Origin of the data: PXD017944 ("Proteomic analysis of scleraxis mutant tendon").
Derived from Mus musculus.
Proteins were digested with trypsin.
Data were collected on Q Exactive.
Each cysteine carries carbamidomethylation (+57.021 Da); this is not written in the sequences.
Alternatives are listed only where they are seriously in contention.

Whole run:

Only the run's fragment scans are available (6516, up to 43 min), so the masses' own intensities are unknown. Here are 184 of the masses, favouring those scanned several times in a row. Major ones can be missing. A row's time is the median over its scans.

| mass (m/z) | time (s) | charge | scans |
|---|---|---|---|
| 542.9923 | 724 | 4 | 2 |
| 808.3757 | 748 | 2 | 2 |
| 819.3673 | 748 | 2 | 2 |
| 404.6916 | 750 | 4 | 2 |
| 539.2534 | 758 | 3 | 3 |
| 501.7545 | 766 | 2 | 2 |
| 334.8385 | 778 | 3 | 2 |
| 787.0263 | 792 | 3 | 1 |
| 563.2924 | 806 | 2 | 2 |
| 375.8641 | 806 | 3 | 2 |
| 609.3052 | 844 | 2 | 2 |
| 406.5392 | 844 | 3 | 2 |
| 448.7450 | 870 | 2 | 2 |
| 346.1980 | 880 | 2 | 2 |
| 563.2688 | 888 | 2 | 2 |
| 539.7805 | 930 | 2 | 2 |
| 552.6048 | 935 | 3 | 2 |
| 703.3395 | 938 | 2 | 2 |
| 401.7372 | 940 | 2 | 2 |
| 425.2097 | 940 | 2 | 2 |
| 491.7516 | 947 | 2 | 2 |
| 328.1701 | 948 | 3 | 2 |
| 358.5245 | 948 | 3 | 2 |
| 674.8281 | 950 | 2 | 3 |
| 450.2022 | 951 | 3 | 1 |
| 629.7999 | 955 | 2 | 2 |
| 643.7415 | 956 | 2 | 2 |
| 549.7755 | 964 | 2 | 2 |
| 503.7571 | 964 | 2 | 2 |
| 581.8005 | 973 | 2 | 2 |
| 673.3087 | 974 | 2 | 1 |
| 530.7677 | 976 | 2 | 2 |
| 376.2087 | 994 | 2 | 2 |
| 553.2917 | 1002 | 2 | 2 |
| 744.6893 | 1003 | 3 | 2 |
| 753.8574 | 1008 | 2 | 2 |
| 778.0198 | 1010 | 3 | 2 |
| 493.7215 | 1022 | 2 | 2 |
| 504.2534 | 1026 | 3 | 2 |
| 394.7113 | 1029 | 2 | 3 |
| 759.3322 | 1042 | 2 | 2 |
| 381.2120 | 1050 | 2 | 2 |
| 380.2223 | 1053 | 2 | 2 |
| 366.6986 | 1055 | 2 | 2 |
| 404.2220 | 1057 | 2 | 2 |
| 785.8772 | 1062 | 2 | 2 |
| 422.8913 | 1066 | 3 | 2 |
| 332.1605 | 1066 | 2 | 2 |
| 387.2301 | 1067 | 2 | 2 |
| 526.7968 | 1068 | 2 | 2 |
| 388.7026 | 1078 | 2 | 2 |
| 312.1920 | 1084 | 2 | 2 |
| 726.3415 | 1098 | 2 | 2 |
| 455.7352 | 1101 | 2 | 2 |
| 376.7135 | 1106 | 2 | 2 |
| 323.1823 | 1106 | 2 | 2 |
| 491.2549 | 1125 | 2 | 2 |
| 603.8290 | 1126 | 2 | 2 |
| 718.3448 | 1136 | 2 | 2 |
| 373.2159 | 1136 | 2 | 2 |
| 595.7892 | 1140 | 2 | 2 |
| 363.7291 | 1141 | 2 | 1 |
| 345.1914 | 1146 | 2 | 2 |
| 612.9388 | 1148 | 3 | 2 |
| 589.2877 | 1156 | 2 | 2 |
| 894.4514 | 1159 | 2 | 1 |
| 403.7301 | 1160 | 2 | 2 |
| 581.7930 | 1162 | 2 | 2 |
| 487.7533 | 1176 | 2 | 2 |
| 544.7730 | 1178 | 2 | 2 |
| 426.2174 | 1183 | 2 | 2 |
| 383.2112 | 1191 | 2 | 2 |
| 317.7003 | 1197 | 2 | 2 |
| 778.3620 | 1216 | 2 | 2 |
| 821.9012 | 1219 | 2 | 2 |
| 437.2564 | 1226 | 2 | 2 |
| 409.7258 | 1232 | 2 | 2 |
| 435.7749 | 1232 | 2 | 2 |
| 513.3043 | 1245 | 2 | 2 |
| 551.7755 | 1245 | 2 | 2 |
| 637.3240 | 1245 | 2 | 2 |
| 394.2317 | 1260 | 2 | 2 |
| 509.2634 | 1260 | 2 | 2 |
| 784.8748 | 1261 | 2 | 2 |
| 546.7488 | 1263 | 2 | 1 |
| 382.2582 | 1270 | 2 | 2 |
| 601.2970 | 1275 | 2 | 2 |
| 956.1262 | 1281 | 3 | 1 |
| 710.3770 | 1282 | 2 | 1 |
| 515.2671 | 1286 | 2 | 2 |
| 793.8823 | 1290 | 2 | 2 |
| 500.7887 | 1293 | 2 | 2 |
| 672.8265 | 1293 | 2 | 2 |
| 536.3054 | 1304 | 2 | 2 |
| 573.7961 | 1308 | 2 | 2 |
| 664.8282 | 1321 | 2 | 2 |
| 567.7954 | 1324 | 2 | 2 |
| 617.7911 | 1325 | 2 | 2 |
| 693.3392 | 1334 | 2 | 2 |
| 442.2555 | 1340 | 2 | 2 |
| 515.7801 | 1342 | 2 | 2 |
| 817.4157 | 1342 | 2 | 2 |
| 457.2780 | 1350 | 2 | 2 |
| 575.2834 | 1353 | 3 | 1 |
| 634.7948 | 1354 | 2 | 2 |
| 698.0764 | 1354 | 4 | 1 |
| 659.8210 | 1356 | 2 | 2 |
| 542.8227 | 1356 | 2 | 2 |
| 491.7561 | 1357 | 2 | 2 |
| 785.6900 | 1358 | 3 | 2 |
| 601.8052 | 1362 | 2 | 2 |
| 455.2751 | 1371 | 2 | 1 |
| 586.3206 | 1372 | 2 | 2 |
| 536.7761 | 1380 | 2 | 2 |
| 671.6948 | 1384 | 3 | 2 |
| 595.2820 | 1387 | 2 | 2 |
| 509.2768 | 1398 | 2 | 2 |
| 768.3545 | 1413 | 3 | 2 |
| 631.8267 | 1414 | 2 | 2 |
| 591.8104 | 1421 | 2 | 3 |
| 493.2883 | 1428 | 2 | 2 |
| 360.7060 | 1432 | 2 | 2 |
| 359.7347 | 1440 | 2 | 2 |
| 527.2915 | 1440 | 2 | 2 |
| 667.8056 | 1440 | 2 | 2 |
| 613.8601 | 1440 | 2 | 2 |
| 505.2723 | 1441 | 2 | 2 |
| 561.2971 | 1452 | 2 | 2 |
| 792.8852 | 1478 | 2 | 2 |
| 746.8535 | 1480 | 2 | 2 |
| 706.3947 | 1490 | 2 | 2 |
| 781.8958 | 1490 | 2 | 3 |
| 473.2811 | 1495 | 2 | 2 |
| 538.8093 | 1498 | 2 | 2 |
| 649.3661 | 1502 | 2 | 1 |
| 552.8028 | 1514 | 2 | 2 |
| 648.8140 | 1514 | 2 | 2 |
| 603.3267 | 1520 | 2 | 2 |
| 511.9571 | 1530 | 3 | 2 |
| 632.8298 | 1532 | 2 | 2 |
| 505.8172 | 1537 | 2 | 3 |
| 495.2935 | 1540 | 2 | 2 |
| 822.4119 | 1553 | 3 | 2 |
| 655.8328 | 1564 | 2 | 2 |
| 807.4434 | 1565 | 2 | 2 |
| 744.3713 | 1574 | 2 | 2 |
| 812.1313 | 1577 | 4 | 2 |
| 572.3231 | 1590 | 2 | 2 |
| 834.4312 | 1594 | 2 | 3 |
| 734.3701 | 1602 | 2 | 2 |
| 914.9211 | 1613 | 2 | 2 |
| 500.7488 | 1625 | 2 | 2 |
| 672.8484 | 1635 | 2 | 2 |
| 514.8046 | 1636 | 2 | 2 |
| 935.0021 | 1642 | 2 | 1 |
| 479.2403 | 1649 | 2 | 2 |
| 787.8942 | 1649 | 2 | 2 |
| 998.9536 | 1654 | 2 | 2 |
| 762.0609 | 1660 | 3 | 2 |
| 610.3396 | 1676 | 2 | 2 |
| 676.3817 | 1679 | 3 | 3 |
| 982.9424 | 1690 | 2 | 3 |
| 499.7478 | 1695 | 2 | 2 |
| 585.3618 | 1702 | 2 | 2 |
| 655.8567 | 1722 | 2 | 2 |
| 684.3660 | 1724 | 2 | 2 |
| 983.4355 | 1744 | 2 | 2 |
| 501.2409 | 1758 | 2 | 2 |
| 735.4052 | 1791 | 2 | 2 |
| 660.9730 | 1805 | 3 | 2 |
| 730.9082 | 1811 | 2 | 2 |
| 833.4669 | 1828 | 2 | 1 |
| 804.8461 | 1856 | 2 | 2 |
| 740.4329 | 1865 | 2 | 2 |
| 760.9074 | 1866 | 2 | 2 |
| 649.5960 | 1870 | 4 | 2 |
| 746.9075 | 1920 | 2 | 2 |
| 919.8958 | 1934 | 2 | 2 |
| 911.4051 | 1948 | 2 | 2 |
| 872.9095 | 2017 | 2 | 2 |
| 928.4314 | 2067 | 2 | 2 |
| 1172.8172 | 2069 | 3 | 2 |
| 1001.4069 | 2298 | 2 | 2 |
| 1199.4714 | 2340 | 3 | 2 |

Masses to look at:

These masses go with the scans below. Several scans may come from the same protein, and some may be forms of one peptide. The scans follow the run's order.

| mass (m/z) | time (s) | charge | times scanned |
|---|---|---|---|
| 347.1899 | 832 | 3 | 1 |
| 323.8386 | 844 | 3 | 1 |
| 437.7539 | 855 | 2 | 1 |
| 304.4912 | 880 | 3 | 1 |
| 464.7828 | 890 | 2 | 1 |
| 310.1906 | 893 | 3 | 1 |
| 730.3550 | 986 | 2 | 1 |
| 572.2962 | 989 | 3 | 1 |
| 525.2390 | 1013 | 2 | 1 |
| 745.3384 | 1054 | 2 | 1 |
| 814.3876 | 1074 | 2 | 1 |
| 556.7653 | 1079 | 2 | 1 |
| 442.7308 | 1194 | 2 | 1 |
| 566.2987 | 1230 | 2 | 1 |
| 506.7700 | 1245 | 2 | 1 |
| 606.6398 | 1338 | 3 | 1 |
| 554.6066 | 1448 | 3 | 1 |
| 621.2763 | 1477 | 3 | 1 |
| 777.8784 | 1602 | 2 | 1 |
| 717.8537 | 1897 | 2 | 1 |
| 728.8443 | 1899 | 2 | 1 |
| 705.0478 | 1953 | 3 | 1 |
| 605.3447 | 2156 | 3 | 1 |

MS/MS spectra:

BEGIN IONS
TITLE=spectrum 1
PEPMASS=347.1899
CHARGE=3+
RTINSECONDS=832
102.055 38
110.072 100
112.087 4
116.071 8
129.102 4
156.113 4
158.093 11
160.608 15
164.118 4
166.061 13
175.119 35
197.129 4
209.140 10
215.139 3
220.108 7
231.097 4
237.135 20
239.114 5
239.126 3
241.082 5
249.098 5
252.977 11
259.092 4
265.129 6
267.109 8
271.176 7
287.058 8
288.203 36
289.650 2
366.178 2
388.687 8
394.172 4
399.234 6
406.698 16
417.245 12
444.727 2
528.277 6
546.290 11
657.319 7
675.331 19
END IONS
Best match: KVHEEEIR 99%
Annotated peaks: y1 175.119 | y2 288.203 | y3 417.245 | y4 546.290 | y5 675.331 | y6 2+ 406.698 | y1-NH3 158.093 | y2-NH3 271.176 | y3-H2O 399.234 | y4-H2O 528.277 | y5-H2O 657.319 | b4-NH3 2+ 239.126 | int(VH-CO) 209.140 | int(EE-CO) 231.097 | int(VH) 237.135 | int(HE-CO) 239.114 | int(EE-H2O) 241.082 | int(HE-H2O) 249.098 | int(EE) 259.092 | int(HE) 267.109 | int(VHE) 366.178 | imm. E 102.055 | imm. H 110.072 | imm. R-NH3 112.087

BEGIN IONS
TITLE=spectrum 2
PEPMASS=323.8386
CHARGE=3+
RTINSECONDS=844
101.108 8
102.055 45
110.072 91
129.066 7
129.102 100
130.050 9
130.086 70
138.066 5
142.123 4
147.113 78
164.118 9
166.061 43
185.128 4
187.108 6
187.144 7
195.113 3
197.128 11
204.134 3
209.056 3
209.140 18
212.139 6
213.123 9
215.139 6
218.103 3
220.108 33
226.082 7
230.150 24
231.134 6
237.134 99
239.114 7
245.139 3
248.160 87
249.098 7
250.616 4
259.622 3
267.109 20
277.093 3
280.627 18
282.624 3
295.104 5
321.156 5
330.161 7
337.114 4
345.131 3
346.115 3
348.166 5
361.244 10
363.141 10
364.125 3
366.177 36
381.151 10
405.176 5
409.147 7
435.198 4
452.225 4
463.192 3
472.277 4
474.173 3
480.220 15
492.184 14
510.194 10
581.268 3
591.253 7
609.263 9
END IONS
Best match: VHENEITK 99%
Annotated peaks: y1 147.113 | y2 248.160 | y3 361.244 | b2 237.134 | b3 366.177 | b4 480.220 | b5 609.263 | y1-H2O 129.102 | y1-NH3 130.086 | y2-H2O 230.150 | y2-NH3 231.134 | y4-H2O 472.277 | b3-H2O 348.166 | b4-NH3 463.192 | b5-H2O 591.253 | a2 209.140 | a4 452.225 | a5 581.268 | int(IT-CO) 187.144 | int(IT-H2O) 197.128 | int(IT) 215.139 | int(HE-CO) 239.114 | int(HE-H2O) 249.098 | int(HE) 267.109 | int(HEN-H2O) 363.141 | int(HEN) 381.151 | int(HENE) 510.194 | imm. K 101.108 | imm. E 102.055 | imm. H 110.072

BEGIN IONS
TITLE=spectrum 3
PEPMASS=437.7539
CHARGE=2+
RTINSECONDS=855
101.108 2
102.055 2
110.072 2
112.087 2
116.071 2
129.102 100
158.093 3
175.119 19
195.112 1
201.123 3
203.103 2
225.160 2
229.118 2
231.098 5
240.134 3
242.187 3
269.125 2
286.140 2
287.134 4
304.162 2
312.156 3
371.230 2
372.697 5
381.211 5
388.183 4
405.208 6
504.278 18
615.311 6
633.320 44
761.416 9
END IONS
Best match: IKEVTER 99%
Annotated peaks: y1 175.119 | y2 304.162 | y3 405.208 | y4 504.278 | y5 633.320 | y6 761.416 | y6 2+ 381.211 | b2 242.187 | b3 371.230 | y1-NH3 158.093 | y2-NH3 287.134 | y3-NH3 388.183 | y5-H2O 615.311 | y6-NH3 2+ 372.697 | b2-NH3 225.160 | int(VT) 201.123 | int(TE-CO) 203.103 | int(EV) 229.118 | int(TE) 231.098 | imm. K 101.108 | imm. E 102.055 | imm. R-NH3 112.087

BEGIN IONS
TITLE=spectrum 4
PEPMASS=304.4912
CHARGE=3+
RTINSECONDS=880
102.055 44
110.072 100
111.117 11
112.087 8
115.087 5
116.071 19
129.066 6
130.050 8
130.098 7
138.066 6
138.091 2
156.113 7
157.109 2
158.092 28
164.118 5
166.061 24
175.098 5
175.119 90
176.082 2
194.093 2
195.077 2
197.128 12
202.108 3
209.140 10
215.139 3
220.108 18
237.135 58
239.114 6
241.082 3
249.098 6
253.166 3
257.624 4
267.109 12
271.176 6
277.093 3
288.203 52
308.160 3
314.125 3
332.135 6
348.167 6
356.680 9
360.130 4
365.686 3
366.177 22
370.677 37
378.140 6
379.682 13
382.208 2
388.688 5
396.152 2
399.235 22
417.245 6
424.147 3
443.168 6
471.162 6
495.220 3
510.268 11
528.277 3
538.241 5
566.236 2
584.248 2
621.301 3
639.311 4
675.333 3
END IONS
Compared with scan 1, this peptide measures about 128.10 Da lighter. Recurring here: scan 1's y1, y2, y3 and y5.
Best match: VHEEEIR 98%
Annotated peaks: y1 175.119 | y2 288.203 | y3 417.245 | y5 675.333 | b2 237.135 | b3 366.177 | b4 495.220 | y1-H2O 157.109 | y1-NH3 158.092 | y2-NH3 271.176 | y3-H2O 399.235 | y4-H2O 528.277 | b3-H2O 348.167 | a2 209.140 | int(HE-CO) 239.114 | int(HE-H2O) 249.098 | int(HE) 267.109 | int(HEE-H2O) 378.140 | int(HEE) 396.152 | imm. E 102.055 | imm. H 110.072 | imm. R-NH3 112.087

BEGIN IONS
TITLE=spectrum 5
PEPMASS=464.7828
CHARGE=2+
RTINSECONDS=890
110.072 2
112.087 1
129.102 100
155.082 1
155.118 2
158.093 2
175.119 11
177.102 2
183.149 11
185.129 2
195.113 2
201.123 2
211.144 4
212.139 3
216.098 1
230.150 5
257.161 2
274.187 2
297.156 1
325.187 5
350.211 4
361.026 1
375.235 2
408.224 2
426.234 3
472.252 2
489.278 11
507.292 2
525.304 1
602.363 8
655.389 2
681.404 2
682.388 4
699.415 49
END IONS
Best match: TKPLNTVR 99%
Annotated peaks: y1 175.119 | y2 274.187 | y3 375.235 | y4 489.278 | y5 602.363 | y6 699.415 | y6 2+ 350.211 | b2 230.150 | y1-NH3 158.093 | y2-NH3 257.161 | y4-NH3 472.252 | y6-H2O 681.404 | y6-NH3 682.388 | b2-H2O 212.139 | int(PL-CO) 183.149 | int(TV) 201.123 | int(PL) 211.144 | int(NT) 216.098 | int(PLN) 325.187 | int(PLNT) 426.234 | int(PLNTV) 525.304 | imm. R-NH3 112.087

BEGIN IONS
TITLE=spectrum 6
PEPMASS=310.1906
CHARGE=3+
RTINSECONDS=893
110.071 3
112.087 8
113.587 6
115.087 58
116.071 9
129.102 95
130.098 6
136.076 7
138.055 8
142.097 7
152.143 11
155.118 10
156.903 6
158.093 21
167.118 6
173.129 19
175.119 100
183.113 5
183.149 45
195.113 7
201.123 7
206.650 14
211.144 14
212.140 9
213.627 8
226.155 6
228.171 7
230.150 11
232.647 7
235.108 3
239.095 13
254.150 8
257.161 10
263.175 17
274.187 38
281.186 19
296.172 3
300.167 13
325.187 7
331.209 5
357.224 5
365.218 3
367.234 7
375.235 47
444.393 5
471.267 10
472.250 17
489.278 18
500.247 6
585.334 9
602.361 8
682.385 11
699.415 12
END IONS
The same neutral mass as scan 5, at another charge and at about the same time. Shared peaks include that scan's b2, y1, y2, y3, y4, y5 and y6.
Best match: TKPLNTVR 98%
Annotated peaks: y1 175.119 | y2 274.187 | y3 375.235 | y4 489.278 | y5 602.361 | y6 699.415 | b2 230.150 | y1-NH3 158.093 | y2-NH3 257.161 | y3-H2O 357.224 | y4-H2O 471.267 | y4-NH3 472.250 | y5-NH3 585.334 | y6-NH3 682.385 | b2-H2O 212.140 | int(PLN) 325.187 | imm. R-NH3 112.087

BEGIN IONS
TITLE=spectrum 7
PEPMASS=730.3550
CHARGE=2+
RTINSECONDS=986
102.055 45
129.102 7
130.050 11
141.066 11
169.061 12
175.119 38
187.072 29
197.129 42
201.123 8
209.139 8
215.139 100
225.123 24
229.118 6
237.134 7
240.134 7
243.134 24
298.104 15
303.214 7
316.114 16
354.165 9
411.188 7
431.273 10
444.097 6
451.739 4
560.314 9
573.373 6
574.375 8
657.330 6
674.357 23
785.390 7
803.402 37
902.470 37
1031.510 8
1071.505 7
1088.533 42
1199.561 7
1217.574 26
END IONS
Best match: ELEGEVENEQKR 99%
Annotated peaks: y1 175.119 | y2 303.214 | y3 431.273 | y4 560.314 | y5 674.357 | y6 803.402 | y7 902.470 | y7 2+ 451.739 | y8 1031.510 | y9 1088.533 | y10 1217.574 | b2 243.134 | y5-NH3 657.330 | y6-H2O 785.390 | y9-NH3 1071.505 | y10-H2O 1199.561 | b2-H2O 225.123 | b3-H2O 354.165 | b4-H2O 411.188 | a1 102.055 | a2 215.139 | int(EG-H2O) 169.061 | int(EG) 187.072 | int(EV-CO) 201.123 | int(EV) 229.118 | int(EGE-H2O) 298.104 | int(EGE) 316.114

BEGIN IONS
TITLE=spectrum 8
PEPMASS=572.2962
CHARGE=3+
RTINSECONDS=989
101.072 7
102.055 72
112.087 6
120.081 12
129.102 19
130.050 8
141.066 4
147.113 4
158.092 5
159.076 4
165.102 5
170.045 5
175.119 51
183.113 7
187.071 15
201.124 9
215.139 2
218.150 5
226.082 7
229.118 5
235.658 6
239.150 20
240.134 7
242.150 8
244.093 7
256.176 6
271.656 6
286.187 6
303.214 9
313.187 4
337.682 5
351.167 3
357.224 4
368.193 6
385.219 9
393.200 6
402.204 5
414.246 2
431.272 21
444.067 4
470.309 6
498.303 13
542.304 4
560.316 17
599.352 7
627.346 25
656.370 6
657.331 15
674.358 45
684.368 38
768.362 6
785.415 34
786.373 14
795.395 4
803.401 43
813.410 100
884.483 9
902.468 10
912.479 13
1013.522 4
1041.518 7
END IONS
Relative to scan 7, this peptide measures about 255.17 Da heavier. The peaks in common include that scan's y1, y2, y3, y4, y5, y6 and y7. Shifted by that mass: scan 7's b2 to 498.303 (b4 here).
Best match: VRELEGEVENEQKR 99%
Annotated peaks: y1 175.119 | y2 303.214 | y3 431.272 | y4 560.316 | y5 674.358 | y5 2+ 337.682 | y6 803.401 | y6 2+ 402.204 | y7 902.468 | b2 256.176 | b3 385.219 | b4 498.303 | b5 627.346 | b6 684.368 | b7 813.410 | b8 912.479 | b9 1041.518 | y1-NH3 158.092 | y2-NH3 286.187 | y3-NH3 414.246 | y4-H2O 542.304 | y4-H2O 2+ 271.656 | y5-NH3 657.331 | y6-NH3 786.373 | y6-H2O 2+ 393.200 | b2-NH3 239.150 | b2-NH3 2+ 120.081 | b3-NH3 368.193 | b7-H2O 795.395 | a3 357.224 | a4 470.309 | a5 599.352 | a6 656.370 | a7 785.415 | a8 884.483 | a9 1013.522 | int(EG-CO) 159.076 | int(EG) 187.071 | int(EV-CO) 201.124 | int(EN-H2O) 226.082 | int(EV) 229.118 | int(EN) 244.093 | imm. Q 101.072 | imm. E 102.055 | imm. R-NH3 112.087

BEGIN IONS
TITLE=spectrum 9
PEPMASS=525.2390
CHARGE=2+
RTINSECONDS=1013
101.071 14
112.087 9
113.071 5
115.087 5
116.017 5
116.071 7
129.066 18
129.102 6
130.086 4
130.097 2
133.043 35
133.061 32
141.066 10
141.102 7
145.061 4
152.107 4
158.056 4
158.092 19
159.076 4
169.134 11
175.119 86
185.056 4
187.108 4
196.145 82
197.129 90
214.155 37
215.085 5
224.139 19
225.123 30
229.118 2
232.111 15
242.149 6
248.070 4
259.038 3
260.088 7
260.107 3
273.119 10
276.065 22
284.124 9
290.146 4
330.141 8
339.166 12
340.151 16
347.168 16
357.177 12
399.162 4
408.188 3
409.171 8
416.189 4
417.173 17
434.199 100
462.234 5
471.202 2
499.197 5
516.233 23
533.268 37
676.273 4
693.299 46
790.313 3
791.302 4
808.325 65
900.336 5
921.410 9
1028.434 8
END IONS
Best match: QLDCVSGDR 99%
Annotated peaks: y1 175.119 | y2 290.146 | y3 347.168 | y4 434.199 | y5 533.268 | y6 693.299 | y7 808.325 | y8 921.410 | b2 242.149 | b3 357.177 | y1-NH3 158.092 | y2-NH3 273.119 | y3-NH3 330.141 | y4-H2O 416.189 | y4-NH3 417.173 | y6-NH3 676.273 | y7-H2O 790.313 | y7-NH3 791.302 | b2-H2O 224.139 | b2-NH3 225.123 | b3-H2O 339.166 | b3-NH3 340.151 | b4-H2O 499.197 | a1 101.071 | a2 214.155 | prec-H2O 2+ 516.233 | int(SG) 145.061 | int(VS) 187.108 | int(LD) 229.118 | int(CV-CO) 232.111 | int(DC-CO) 248.070 | int(SGD) 260.088 | int(CV) 260.107 | int(DC) 276.065 | imm. R-NH3 112.087 | imm. C(cam) 133.043

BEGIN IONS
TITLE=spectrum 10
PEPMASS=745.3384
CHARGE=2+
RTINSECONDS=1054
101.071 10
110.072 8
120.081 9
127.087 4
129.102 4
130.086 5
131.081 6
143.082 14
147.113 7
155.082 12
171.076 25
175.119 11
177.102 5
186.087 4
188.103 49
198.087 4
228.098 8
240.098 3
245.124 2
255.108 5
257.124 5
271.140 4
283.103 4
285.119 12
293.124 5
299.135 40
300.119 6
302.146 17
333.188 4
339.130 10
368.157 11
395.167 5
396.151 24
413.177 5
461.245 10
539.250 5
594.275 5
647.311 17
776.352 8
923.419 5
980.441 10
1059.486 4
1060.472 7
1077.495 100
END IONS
Best match: GGP[Oxidation]GQPGFEGEQGTR 70%
Annotated peaks: y1 175.119 | y3 333.188 | y4 461.245 | y6 647.311 | y7 776.352 | y8 923.419 | y9 980.441 | y10 1077.495 | y10 2+ 539.250 | b3 228.098 | b4 285.119 | b5 413.177 | y10-H2O 1059.486 | y10-NH3 1060.472 | y11-H2O 2+ 594.275 | b5-H2O 395.167 | b5-NH3 396.151 | a4 257.124 | int(PG-CO) 127.087 | int(GP[Oxidation]-CO) 143.082 | int(PG) 155.082 | int(GP[Oxidation]) 171.076 | int(GQ) 186.087 | int(P[Oxidation]GQ) 299.135 | imm. Q 101.071 | imm. F 120.081

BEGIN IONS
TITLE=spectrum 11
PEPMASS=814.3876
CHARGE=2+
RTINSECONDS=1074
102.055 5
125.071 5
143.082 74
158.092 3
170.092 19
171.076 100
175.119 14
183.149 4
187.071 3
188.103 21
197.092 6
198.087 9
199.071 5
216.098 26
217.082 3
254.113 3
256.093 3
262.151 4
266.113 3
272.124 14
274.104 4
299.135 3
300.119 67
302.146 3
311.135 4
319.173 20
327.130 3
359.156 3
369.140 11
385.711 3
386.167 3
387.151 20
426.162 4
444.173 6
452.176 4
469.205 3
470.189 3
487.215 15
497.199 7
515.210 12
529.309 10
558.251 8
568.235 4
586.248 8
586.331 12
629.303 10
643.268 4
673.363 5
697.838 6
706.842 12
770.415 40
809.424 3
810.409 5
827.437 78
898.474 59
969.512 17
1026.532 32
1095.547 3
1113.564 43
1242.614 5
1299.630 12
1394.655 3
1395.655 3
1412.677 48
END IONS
Best match: not identified

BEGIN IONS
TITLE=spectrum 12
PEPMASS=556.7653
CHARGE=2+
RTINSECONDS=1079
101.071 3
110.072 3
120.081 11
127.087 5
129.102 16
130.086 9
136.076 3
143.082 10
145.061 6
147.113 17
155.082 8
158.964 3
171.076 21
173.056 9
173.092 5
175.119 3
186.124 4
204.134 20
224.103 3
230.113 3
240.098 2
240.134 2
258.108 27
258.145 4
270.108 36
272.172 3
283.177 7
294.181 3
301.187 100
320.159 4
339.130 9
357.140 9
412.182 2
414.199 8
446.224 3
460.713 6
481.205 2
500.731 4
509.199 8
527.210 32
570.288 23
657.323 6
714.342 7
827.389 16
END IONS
Best match: DGIP[Oxidation]GSPGDPGK 90%
Annotated peaks: y1 147.113 | y2 204.134 | y3 301.187 | y6 570.288 | y7 657.323 | y8 714.342 | y9 827.389 | y9 2+ 414.199 | b2 173.056 | y1-H2O 129.102 | y1-NH3 130.086 | y2-H2O 186.124 | y3-H2O 283.177 | y7-H2O 2+ 320.159 | a2 145.061 | a3 258.145 | int(PG-CO) 127.087 | int(P[Oxidation]G-CO) 143.082 | int(PG) 155.082 | int(P[Oxidation]G) 171.076 | int(P[Oxidation]GS-H2O) 240.098 | int(P[Oxidation]GS) 258.108 | int(PGD) 270.108 | int(SPGD) 357.140 | int(P[Oxidation]GSPG) 412.182 | int(P[Oxidation]GSPGD) 527.210

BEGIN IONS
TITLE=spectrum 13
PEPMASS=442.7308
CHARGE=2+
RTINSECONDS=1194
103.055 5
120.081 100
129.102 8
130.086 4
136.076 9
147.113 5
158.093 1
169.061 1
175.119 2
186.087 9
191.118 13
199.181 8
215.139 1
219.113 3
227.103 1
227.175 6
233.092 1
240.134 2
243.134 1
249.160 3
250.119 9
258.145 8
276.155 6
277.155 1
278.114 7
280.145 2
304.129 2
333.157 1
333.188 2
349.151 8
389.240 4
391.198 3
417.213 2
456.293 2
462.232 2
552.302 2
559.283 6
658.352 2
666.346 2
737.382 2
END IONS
Best match: FANYIEK 99%
Annotated peaks: y1 147.113 | y2 276.155 | y3 389.240 | y4 552.302 | y5 666.346 | y6 737.382 | b2 219.113 | b3 333.157 | y1-H2O 129.102 | y1-NH3 130.086 | y2-H2O 258.145 | a2 191.118 | int(AN-CO) 158.093 | int(AN) 186.087 | int(IE-CO) 215.139 | int(IE) 243.134 | int(YI-CO) 249.160 | int(NY-CO) 250.119 | int(YI) 277.155 | int(NY) 278.114 | int(ANY) 349.151 | int(NYI) 391.198 | int(ANYI) 462.232 | imm. F 120.081 | imm. Y 136.076

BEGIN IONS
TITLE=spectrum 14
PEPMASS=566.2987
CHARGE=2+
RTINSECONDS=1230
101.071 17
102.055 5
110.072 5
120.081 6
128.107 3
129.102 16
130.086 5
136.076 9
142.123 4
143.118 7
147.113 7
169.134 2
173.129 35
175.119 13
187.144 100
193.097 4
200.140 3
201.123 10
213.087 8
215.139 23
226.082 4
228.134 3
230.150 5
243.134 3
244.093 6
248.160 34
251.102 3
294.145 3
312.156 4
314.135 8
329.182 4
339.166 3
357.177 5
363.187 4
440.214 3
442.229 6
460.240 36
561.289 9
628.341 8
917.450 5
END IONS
Best match: TLENLTPDTK 98%
Annotated peaks: y1 147.113 | y2 248.160 | y3 363.187 | y4 460.240 | y5 561.289 | y8 917.450 | b2 215.139 | y1-H2O 129.102 | y1-NH3 130.086 | y2-H2O 230.150 | y4-H2O 442.229 | b4-H2O 440.214 | a2 187.144 | int(NL-CO) 200.140 | int(PD) 213.087 | int(EN-H2O) 226.082 | int(NL) 228.134 | int(LE) 243.134 | int(EN) 244.093 | int(TPD) 314.135 | int(NLT) 329.182 | int(LEN-H2O) 339.166 | int(LEN) 357.177 | imm. E 102.055

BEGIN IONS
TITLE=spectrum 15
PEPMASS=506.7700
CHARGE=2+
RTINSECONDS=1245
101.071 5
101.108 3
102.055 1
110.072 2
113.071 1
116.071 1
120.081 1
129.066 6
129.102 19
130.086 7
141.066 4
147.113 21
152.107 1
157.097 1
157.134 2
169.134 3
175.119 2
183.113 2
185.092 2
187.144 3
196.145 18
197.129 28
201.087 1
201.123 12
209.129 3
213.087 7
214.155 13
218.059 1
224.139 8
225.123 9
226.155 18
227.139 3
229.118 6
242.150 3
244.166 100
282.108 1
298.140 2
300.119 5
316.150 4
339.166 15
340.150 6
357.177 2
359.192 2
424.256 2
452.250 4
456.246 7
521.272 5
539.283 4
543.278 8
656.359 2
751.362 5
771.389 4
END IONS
Best match: QLDLSPDPK 99%
Annotated peaks: y1 147.113 | y2 244.166 | y3 359.192 | y4 456.246 | y5 543.278 | y6 656.359 | y7 771.389 | b2 242.150 | b3 357.177 | y1-H2O 129.102 | y1-NH3 130.086 | y2-H2O 226.155 | y2-NH3 227.139 | b2-H2O 224.139 | b2-NH3 225.123 | b3-H2O 339.166 | b3-NH3 340.150 | b4-H2O 452.250 | b5-H2O 539.283 | b7-H2O 751.362 | a1 101.071 | a2 214.155 | int(SP-CO) 157.097 | int(LS-H2O) 183.113 | int(SP) 185.092 | int(LS) 201.123 | int(PD) 213.087 | int(LD) 229.118 | int(SPD-H2O) 282.108 | int(DLS-H2O) 298.140 | int(SPD) 300.119 | int(DLS) 316.150 | imm. K 101.108

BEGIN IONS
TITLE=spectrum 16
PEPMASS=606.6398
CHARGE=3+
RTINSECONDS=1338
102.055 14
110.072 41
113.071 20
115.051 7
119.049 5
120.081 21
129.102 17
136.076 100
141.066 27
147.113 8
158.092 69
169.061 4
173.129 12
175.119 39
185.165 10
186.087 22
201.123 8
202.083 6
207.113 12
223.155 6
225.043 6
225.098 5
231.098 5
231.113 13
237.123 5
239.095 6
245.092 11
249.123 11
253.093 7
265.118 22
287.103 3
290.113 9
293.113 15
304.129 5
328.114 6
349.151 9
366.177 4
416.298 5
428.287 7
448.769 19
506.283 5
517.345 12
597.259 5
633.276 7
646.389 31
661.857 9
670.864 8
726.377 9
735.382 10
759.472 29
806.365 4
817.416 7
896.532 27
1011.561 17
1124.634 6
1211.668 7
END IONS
Best match: NAYEESLDHLETLKR 99%
Annotated peaks: y1 175.119 | y3 416.298 | y4 517.345 | y5 646.389 | y6 759.472 | y7 896.532 | y7 2+ 448.769 | y8 1011.561 | y8 2+ 506.283 | y9 1124.634 | y10 1211.668 | y11 2+ 670.864 | y12 2+ 735.382 | b2 186.087 | b3 349.151 | y11-H2O 2+ 661.857 | y12-H2O 2+ 726.377 | b2-NH3 169.061 | a2 158.092 | int(SL-CO) 173.129 | int(SL) 201.123 | int(DH-CO) 225.098 | int(ET) 231.098 | int(DH) 253.093 | int(YE-CO) 265.118 | int(YE) 293.113 | int(LDH) 366.177 | imm. E 102.055 | imm. H 110.072 | imm. Y 136.076

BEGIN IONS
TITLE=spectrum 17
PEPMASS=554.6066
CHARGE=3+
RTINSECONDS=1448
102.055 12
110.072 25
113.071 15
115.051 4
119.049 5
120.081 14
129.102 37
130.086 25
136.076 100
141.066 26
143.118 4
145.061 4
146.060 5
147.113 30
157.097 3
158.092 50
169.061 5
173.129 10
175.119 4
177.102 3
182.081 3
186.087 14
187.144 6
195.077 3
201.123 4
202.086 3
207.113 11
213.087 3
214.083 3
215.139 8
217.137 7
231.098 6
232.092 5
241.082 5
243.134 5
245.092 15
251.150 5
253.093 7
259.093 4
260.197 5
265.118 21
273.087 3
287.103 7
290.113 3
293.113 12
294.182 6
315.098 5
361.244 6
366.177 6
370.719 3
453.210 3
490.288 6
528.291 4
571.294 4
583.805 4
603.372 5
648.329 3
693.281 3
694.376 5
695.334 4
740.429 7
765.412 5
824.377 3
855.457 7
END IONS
Relative to scan 16, this peptide measures about 156.10 Da lighter. Recurring here: that scan's b2. Shifted by that mass: that scan's y3 to 260.197 (y2 here), y4 to 361.244 (y3 here), y5 to 490.288 (y4 here), y6 to 603.372 (y5 here), y7 to 740.429 (y6 here).
Best match: NAYEESLDHLETLK 99%
Annotated peaks: y1 147.113 | y2 260.197 | y3 361.244 | y4 490.288 | y5 603.372 | y6 740.429 | y6 2+ 370.719 | y7 855.457 | y9 2+ 528.291 | b2 186.087 | y1-H2O 129.102 | y1-NH3 130.086 | y10-H2O 2+ 583.805 | y11-H2O 2+ 648.329 | b2-NH3 169.061 | a2 158.092 | int(SL-CO) 173.129 | int(TL-CO) 187.144 | int(SL) 201.123 | int(ET-H2O) 213.087 | int(TL) 215.139 | int(ET) 231.098 | int(EE-H2O) 241.082 | int(LE) 243.134 | int(HL) 251.150 | int(DH) 253.093 | int(EE) 259.093 | int(YE-CO) 265.118 | int(YE) 293.113 | int(LDH) 366.177 | int(SLDH) 453.210 | imm. E 102.055 | imm. H 110.072 | imm. Y 136.076

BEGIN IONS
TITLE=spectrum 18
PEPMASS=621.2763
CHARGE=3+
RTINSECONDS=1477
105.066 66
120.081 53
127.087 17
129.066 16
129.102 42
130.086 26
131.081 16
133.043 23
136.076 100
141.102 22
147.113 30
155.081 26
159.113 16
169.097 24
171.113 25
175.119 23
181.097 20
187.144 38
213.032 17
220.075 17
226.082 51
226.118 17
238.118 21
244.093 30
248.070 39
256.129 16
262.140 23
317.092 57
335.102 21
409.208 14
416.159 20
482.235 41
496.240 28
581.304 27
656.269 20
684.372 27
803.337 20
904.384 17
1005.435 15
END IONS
Best match: not identified

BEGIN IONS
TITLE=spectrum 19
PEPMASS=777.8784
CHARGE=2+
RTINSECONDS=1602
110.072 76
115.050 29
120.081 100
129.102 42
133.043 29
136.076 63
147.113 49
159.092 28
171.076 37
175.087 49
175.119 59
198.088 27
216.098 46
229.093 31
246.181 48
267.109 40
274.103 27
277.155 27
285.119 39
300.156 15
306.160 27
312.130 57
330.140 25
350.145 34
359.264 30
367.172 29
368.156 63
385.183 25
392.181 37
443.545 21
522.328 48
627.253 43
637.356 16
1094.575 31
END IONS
Best match: GGNTMTGDAIDYLVK 99%
Annotated peaks: y1 147.113 | y2 246.181 | y3 359.264 | y4 522.328 | y5 637.356 | y10 1094.575 | b2 115.050 | b3 229.093 | b4 330.140 | y1-H2O 129.102 | b4-H2O 312.130 | int(TGD) 274.103 | int(DAI) 300.156 | int(IDY) 392.181 | imm. Y 136.076

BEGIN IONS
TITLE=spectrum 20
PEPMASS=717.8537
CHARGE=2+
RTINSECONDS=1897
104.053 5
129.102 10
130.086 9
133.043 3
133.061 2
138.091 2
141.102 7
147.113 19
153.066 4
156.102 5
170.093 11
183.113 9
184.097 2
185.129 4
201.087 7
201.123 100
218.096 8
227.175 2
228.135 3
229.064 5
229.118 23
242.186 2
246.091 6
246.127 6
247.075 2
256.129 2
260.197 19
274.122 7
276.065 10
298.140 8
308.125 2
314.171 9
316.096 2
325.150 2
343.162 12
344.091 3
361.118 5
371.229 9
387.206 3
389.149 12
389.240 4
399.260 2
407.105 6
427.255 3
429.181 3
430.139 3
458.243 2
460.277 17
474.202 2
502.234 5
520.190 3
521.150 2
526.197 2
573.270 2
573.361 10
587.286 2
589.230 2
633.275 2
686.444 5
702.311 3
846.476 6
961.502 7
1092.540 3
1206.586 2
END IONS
Best match: DLNMDCIIAEIK 99%
Annotated peaks: y1 147.113 | y2 260.197 | y3 389.240 | y4 460.277 | y5 573.361 | y6 686.444 | y7 846.476 | y8 961.502 | y9 1092.540 | y10 1206.586 | b2 229.118 | b3 343.162 | b4 474.202 | b5 589.230 | y1-H2O 129.102 | y1-NH3 130.086 | y2-H2O 242.186 | y3-H2O 371.229 | b3-H2O 325.150 | a2 201.123 | int(IA) 185.129 | int(AE) 201.087 | int(NM-CO) 218.096 | int(II) 227.175 | int(LN) 228.135 | int(NM) 246.091 | int(CI-CO) 246.127 | int(MD) 247.075 | int(CI) 274.122 | int(DC) 276.065 | int(IAE) 314.171 | int(NMD) 361.118 | int(CII) 387.206 | int(DCI) 389.149 | int(MDC) 407.105 | int(IIAE) 427.255 | int(CIIA) 458.243 | int(DCII) 502.234 | int(MDCI) 520.190 | int(NMDC) 521.150 | imm. M 104.053 | imm. C(cam) 133.043

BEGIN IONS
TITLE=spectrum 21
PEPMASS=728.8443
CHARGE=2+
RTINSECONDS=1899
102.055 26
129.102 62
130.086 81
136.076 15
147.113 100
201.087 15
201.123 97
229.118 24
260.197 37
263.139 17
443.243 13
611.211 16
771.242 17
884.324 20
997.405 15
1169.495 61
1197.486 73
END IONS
Relative to scan 20, this peptide measures about 21.98 Da heavier. Recurring here: scan 20's b2, y1 and y2. Moved by the same mass: scan 20's b5 to 611.211.
Best match: DLNMDCIIAEIK with a sodium ion in place of a proton (+21.982 Da) (unlocalised) 90%
Annotated peaks: y1 147.113 | y2 260.197 | b2 229.118 | b5 611.211 | b6 771.242 | b7 884.324 | b8 997.405 | b10 1197.486 | y1-H2O 129.102 | y1-NH3 130.086 | a2 201.123 | a10 1169.495 | int(AE) 201.087 | imm. E 102.055

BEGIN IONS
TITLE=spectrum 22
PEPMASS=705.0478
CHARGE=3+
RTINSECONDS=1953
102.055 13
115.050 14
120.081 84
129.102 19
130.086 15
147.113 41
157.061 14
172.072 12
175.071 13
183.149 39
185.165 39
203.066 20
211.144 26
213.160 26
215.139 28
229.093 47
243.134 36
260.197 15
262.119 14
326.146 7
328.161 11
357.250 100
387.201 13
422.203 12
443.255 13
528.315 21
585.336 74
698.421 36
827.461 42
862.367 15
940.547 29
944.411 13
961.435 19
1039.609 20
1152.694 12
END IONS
Best match: SDFNGLNNVLVIELGGNPLK 99%
Annotated peaks: y1 147.113 | y2 260.197 | y3 357.250 | y5 528.315 | y6 585.336 | y7 698.421 | y8 827.461 | y9 940.547 | y10 1039.609 | y11 1152.694 | b2 203.066 | b8 862.367 | b9 961.435 | y1-H2O 129.102 | y1-NH3 130.086 | b9-NH3 944.411 | a2 175.071 | int(GG) 115.050 | int(NG) 172.072 | int(PL-CO) 183.149 | int(VL-CO) 185.165 | int(PL) 211.144 | int(VL) 213.160 | int(IE-CO) 215.139 | int(NN) 229.093 | int(IE) 243.134 | int(FN) 262.119 | int(GGNP) 326.146 | int(NNV) 328.161 | imm. E 102.055 | imm. F 120.081

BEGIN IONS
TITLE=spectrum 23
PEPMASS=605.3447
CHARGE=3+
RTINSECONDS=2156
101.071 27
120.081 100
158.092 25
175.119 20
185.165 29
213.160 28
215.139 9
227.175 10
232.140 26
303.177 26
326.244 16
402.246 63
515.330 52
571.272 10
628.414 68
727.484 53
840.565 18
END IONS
Best match: IEDNVQQFLVLLVAGR 99%
Annotated peaks: y1 175.119 | y2 232.140 | y3 303.177 | y4 402.246 | y5 515.330 | y6 628.414 | y7 727.484 | y8 840.565 | b5 571.272 | y1-NH3 158.092 | a2 215.139 | int(LV-CO) 185.165 | int(LV) 213.160 | int(LL) 227.175 | int(LVL) 326.244 | imm. Q 101.071 | imm. F 120.081

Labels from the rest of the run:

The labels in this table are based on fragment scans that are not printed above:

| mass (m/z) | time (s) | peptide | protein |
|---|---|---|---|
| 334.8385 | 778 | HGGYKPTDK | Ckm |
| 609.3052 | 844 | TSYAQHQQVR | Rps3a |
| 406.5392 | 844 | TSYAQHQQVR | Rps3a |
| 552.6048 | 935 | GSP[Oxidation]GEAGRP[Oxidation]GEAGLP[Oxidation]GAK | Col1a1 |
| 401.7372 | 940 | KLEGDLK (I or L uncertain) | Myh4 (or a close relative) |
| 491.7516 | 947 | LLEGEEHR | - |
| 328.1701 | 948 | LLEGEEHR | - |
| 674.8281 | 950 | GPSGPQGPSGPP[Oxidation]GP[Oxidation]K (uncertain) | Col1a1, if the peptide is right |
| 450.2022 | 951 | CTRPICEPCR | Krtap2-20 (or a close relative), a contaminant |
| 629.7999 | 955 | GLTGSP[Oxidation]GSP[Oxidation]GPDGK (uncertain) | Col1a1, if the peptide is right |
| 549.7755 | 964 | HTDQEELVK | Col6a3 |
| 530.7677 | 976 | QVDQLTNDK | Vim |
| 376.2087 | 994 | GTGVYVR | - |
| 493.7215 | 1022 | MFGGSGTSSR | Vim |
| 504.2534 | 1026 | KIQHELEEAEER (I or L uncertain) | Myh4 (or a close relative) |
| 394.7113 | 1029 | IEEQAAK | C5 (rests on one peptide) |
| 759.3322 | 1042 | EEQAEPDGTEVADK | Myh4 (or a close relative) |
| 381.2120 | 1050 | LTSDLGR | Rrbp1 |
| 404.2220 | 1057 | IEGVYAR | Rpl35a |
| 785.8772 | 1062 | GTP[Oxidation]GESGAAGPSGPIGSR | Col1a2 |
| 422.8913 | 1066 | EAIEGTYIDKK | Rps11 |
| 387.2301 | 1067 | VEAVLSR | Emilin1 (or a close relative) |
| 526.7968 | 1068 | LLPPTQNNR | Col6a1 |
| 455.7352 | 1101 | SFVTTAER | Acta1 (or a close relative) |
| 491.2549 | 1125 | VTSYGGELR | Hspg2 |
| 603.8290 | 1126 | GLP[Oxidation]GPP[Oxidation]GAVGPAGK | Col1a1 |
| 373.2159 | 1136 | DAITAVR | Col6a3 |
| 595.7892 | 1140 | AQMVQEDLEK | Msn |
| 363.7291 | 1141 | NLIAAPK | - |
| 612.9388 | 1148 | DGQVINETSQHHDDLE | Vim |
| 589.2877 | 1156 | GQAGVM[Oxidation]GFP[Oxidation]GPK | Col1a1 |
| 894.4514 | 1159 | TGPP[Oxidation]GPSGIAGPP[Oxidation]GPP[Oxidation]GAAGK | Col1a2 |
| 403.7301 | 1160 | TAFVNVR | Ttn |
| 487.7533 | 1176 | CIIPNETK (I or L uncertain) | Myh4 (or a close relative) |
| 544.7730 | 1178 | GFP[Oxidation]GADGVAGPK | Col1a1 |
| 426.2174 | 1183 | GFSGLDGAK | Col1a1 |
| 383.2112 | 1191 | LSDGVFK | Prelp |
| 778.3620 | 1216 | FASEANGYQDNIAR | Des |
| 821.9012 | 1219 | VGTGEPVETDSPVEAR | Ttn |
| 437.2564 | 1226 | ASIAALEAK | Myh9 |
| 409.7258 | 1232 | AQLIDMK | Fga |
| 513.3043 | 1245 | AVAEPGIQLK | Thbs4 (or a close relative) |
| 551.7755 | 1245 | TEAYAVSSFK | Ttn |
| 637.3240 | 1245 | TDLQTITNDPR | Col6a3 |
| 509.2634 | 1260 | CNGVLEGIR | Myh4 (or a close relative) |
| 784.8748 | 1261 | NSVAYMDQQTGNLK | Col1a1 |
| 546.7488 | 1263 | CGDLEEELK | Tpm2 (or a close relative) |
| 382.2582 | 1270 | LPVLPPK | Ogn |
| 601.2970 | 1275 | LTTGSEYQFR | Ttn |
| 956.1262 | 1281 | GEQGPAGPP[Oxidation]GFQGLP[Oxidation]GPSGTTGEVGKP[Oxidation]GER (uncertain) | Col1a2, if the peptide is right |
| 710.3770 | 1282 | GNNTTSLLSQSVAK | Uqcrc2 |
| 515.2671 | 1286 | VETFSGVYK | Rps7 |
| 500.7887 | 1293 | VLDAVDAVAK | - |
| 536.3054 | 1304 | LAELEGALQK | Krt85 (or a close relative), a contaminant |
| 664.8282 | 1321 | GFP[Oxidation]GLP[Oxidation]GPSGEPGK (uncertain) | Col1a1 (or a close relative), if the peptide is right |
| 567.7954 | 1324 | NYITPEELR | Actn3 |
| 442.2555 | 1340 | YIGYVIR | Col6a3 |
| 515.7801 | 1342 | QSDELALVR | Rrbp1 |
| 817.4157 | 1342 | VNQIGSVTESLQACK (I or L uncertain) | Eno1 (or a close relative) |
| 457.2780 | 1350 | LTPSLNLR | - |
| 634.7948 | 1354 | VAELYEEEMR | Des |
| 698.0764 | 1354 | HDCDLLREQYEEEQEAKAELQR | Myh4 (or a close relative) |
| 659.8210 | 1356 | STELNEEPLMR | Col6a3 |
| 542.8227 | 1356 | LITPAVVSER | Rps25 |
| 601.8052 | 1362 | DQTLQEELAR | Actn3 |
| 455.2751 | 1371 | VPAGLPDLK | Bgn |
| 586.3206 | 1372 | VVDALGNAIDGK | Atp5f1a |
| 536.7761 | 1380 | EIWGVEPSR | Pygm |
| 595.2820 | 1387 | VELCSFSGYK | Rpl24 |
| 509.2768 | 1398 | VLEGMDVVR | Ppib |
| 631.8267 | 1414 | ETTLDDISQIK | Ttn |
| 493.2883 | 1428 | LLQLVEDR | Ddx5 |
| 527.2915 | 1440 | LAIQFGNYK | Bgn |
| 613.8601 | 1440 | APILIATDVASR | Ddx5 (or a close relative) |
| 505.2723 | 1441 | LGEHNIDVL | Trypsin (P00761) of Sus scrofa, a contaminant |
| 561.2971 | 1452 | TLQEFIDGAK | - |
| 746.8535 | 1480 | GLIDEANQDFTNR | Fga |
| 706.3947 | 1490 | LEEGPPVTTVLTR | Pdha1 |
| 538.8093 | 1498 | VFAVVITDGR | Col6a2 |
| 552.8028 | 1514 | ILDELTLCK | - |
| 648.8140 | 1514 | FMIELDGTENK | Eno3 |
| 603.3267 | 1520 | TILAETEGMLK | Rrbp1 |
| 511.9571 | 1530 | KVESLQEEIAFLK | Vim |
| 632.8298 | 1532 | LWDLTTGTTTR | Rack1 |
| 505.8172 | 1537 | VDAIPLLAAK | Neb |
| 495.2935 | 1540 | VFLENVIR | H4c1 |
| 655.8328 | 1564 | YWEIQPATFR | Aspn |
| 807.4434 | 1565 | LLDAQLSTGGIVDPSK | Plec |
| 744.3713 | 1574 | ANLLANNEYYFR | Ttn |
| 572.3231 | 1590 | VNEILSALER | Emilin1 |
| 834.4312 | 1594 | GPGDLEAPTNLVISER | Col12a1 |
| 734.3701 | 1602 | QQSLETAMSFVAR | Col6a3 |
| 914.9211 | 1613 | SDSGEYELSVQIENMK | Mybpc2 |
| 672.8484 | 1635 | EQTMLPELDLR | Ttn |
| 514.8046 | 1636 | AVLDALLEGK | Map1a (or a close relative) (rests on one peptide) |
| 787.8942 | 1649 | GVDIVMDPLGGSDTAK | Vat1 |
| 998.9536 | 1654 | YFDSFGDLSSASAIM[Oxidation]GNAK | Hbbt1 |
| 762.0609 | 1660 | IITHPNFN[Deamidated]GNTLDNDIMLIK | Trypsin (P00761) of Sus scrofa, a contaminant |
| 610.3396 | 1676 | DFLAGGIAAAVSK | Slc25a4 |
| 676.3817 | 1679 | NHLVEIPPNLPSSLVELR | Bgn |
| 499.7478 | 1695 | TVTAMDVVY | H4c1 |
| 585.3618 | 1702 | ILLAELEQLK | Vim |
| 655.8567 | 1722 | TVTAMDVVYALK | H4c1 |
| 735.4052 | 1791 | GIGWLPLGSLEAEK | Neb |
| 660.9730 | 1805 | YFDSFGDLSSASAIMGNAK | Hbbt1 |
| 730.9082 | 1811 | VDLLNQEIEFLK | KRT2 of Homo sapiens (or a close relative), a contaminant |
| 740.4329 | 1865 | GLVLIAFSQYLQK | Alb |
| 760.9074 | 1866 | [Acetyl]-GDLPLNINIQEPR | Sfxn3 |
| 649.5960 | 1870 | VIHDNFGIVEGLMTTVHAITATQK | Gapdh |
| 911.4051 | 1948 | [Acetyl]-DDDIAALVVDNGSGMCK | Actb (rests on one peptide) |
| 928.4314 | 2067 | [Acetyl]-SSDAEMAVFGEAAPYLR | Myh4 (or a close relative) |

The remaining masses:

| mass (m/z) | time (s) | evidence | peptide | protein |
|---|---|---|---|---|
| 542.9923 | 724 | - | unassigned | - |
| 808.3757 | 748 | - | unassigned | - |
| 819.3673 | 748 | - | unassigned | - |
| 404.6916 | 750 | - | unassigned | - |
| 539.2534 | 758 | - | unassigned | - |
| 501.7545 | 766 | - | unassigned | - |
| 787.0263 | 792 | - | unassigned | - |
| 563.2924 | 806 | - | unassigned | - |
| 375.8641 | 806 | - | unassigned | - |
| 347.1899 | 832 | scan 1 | KVHEEEIR | Des |
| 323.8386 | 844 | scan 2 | VHENEITK | Dcn |
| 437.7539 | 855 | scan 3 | IKEVTER | Myh1 (or a close relative) |
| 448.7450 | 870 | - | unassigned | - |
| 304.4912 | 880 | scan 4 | VHEEEIR | Des |
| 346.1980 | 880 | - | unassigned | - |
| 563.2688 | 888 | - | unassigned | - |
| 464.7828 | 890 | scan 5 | TKPLNTVR | Col12a1 |
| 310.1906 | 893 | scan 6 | TKPLNTVR | Col12a1 |
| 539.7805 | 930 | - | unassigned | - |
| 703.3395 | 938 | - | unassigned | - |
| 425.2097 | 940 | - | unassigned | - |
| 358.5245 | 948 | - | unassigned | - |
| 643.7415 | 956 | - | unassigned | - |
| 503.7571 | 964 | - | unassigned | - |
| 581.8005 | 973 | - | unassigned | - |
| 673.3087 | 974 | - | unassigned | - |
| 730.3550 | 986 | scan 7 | ELEGEVENEQKR | Myh1 (or a close relative) |
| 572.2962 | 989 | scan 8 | VRELEGEVENEQKR | Myh1 (or a close relative) |
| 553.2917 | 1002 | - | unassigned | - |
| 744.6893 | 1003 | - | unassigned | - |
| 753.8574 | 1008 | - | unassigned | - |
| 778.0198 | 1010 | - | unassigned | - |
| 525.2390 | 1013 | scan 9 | QLDCVSGDR | - |
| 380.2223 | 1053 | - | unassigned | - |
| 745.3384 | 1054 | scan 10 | GGP[Oxidation]GQPGFEGEQGTR (uncertain) | Col6a3, if the peptide is right |
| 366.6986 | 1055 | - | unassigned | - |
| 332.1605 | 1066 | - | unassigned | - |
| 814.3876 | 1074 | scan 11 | unassigned | - |
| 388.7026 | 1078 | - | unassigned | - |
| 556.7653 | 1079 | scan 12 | DGIP[Oxidation]GSPGDPGK | Col6a3 |
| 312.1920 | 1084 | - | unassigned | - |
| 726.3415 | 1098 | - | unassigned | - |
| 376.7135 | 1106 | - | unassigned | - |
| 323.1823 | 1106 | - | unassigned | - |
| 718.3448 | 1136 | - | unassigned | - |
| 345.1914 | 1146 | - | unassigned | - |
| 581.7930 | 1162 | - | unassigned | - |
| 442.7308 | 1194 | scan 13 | FANYIEK | Des |
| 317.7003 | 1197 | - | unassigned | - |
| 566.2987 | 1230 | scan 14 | TLENLTPDTK | Col12a1 |
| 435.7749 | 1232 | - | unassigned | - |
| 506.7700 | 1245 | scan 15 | QLDLSPDPK | Col6a3 |
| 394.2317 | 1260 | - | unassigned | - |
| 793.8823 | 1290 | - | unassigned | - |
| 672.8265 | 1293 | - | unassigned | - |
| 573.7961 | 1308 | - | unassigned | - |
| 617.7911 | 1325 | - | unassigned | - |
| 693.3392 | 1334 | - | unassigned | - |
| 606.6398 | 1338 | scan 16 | NAYEESLDHLETLKR | Myh1 |
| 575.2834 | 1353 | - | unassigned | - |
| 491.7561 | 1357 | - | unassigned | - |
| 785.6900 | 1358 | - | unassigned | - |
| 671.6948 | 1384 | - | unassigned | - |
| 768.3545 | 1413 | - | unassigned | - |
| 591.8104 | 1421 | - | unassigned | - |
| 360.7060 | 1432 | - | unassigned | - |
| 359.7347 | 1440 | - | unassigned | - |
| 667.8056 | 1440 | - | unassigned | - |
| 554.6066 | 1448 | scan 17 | NAYEESLDHLETLK | Myh1 |
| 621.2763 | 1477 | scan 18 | unassigned | - |
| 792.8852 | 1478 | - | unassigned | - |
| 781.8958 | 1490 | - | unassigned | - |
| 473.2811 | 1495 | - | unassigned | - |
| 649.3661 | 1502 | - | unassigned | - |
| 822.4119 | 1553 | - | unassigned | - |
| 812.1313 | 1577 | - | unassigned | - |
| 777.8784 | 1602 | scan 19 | GGNTMTGDAIDYLVK | Col12a1 |
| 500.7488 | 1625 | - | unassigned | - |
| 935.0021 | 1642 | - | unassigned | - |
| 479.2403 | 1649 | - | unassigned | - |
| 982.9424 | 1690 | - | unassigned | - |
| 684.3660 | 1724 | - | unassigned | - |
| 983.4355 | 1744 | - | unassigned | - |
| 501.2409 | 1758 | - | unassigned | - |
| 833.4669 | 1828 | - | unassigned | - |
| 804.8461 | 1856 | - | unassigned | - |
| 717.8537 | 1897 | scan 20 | DLNMDCIIAEIK | - |
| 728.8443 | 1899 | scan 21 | DLNMDCIIAEIK and a sodium ion in place of a proton (+21.982 Da), position not fixed by the fragments | - |
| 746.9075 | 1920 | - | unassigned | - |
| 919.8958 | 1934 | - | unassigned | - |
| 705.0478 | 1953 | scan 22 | SDFNGLNNVLVIELGGNPLK | Dcn |
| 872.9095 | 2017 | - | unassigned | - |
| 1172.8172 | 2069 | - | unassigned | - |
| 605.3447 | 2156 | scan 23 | IEDNVQQFLVLLVAGR | Col6a3 |
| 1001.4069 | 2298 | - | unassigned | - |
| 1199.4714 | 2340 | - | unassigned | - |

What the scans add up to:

- Scans 1, 4 and 13: 3 peptides of Desmin (Des, P31001). These scans cover residues 118-124 and 240-247 of its 469 residues.
- Scans 2 and 22: 2 peptides of Decorin (Dcn, P28654). These scans cover residues 152-159 and 163-182 of its 354 residues.
- Scans 3, 7, 8, 16 and 17: 5 peptides of Myosin-1 (Myh1, Q5SX40). These scans cover residues 926-932, 1493-1507 and 1826-1839 of its 1942 residues. 3 of the peptides could also come from a close relative.
- Scans 5, 6, 14 and 19: 3 peptides of Collagen alpha-1(XII) chain (Col12a1, Q60847). These scans cover residues 214-228, 778-787 and 1843-1850 of its 3120 residues.
- Scans 12, 15 and 23: 3 peptides of Collagen alpha-3(VI) chain (Col6a3, E9PWQ3). These scans cover residues 935-950, 2182-2193 and 2645-2653 of its 3284 residues. Scan 10 may belong here too.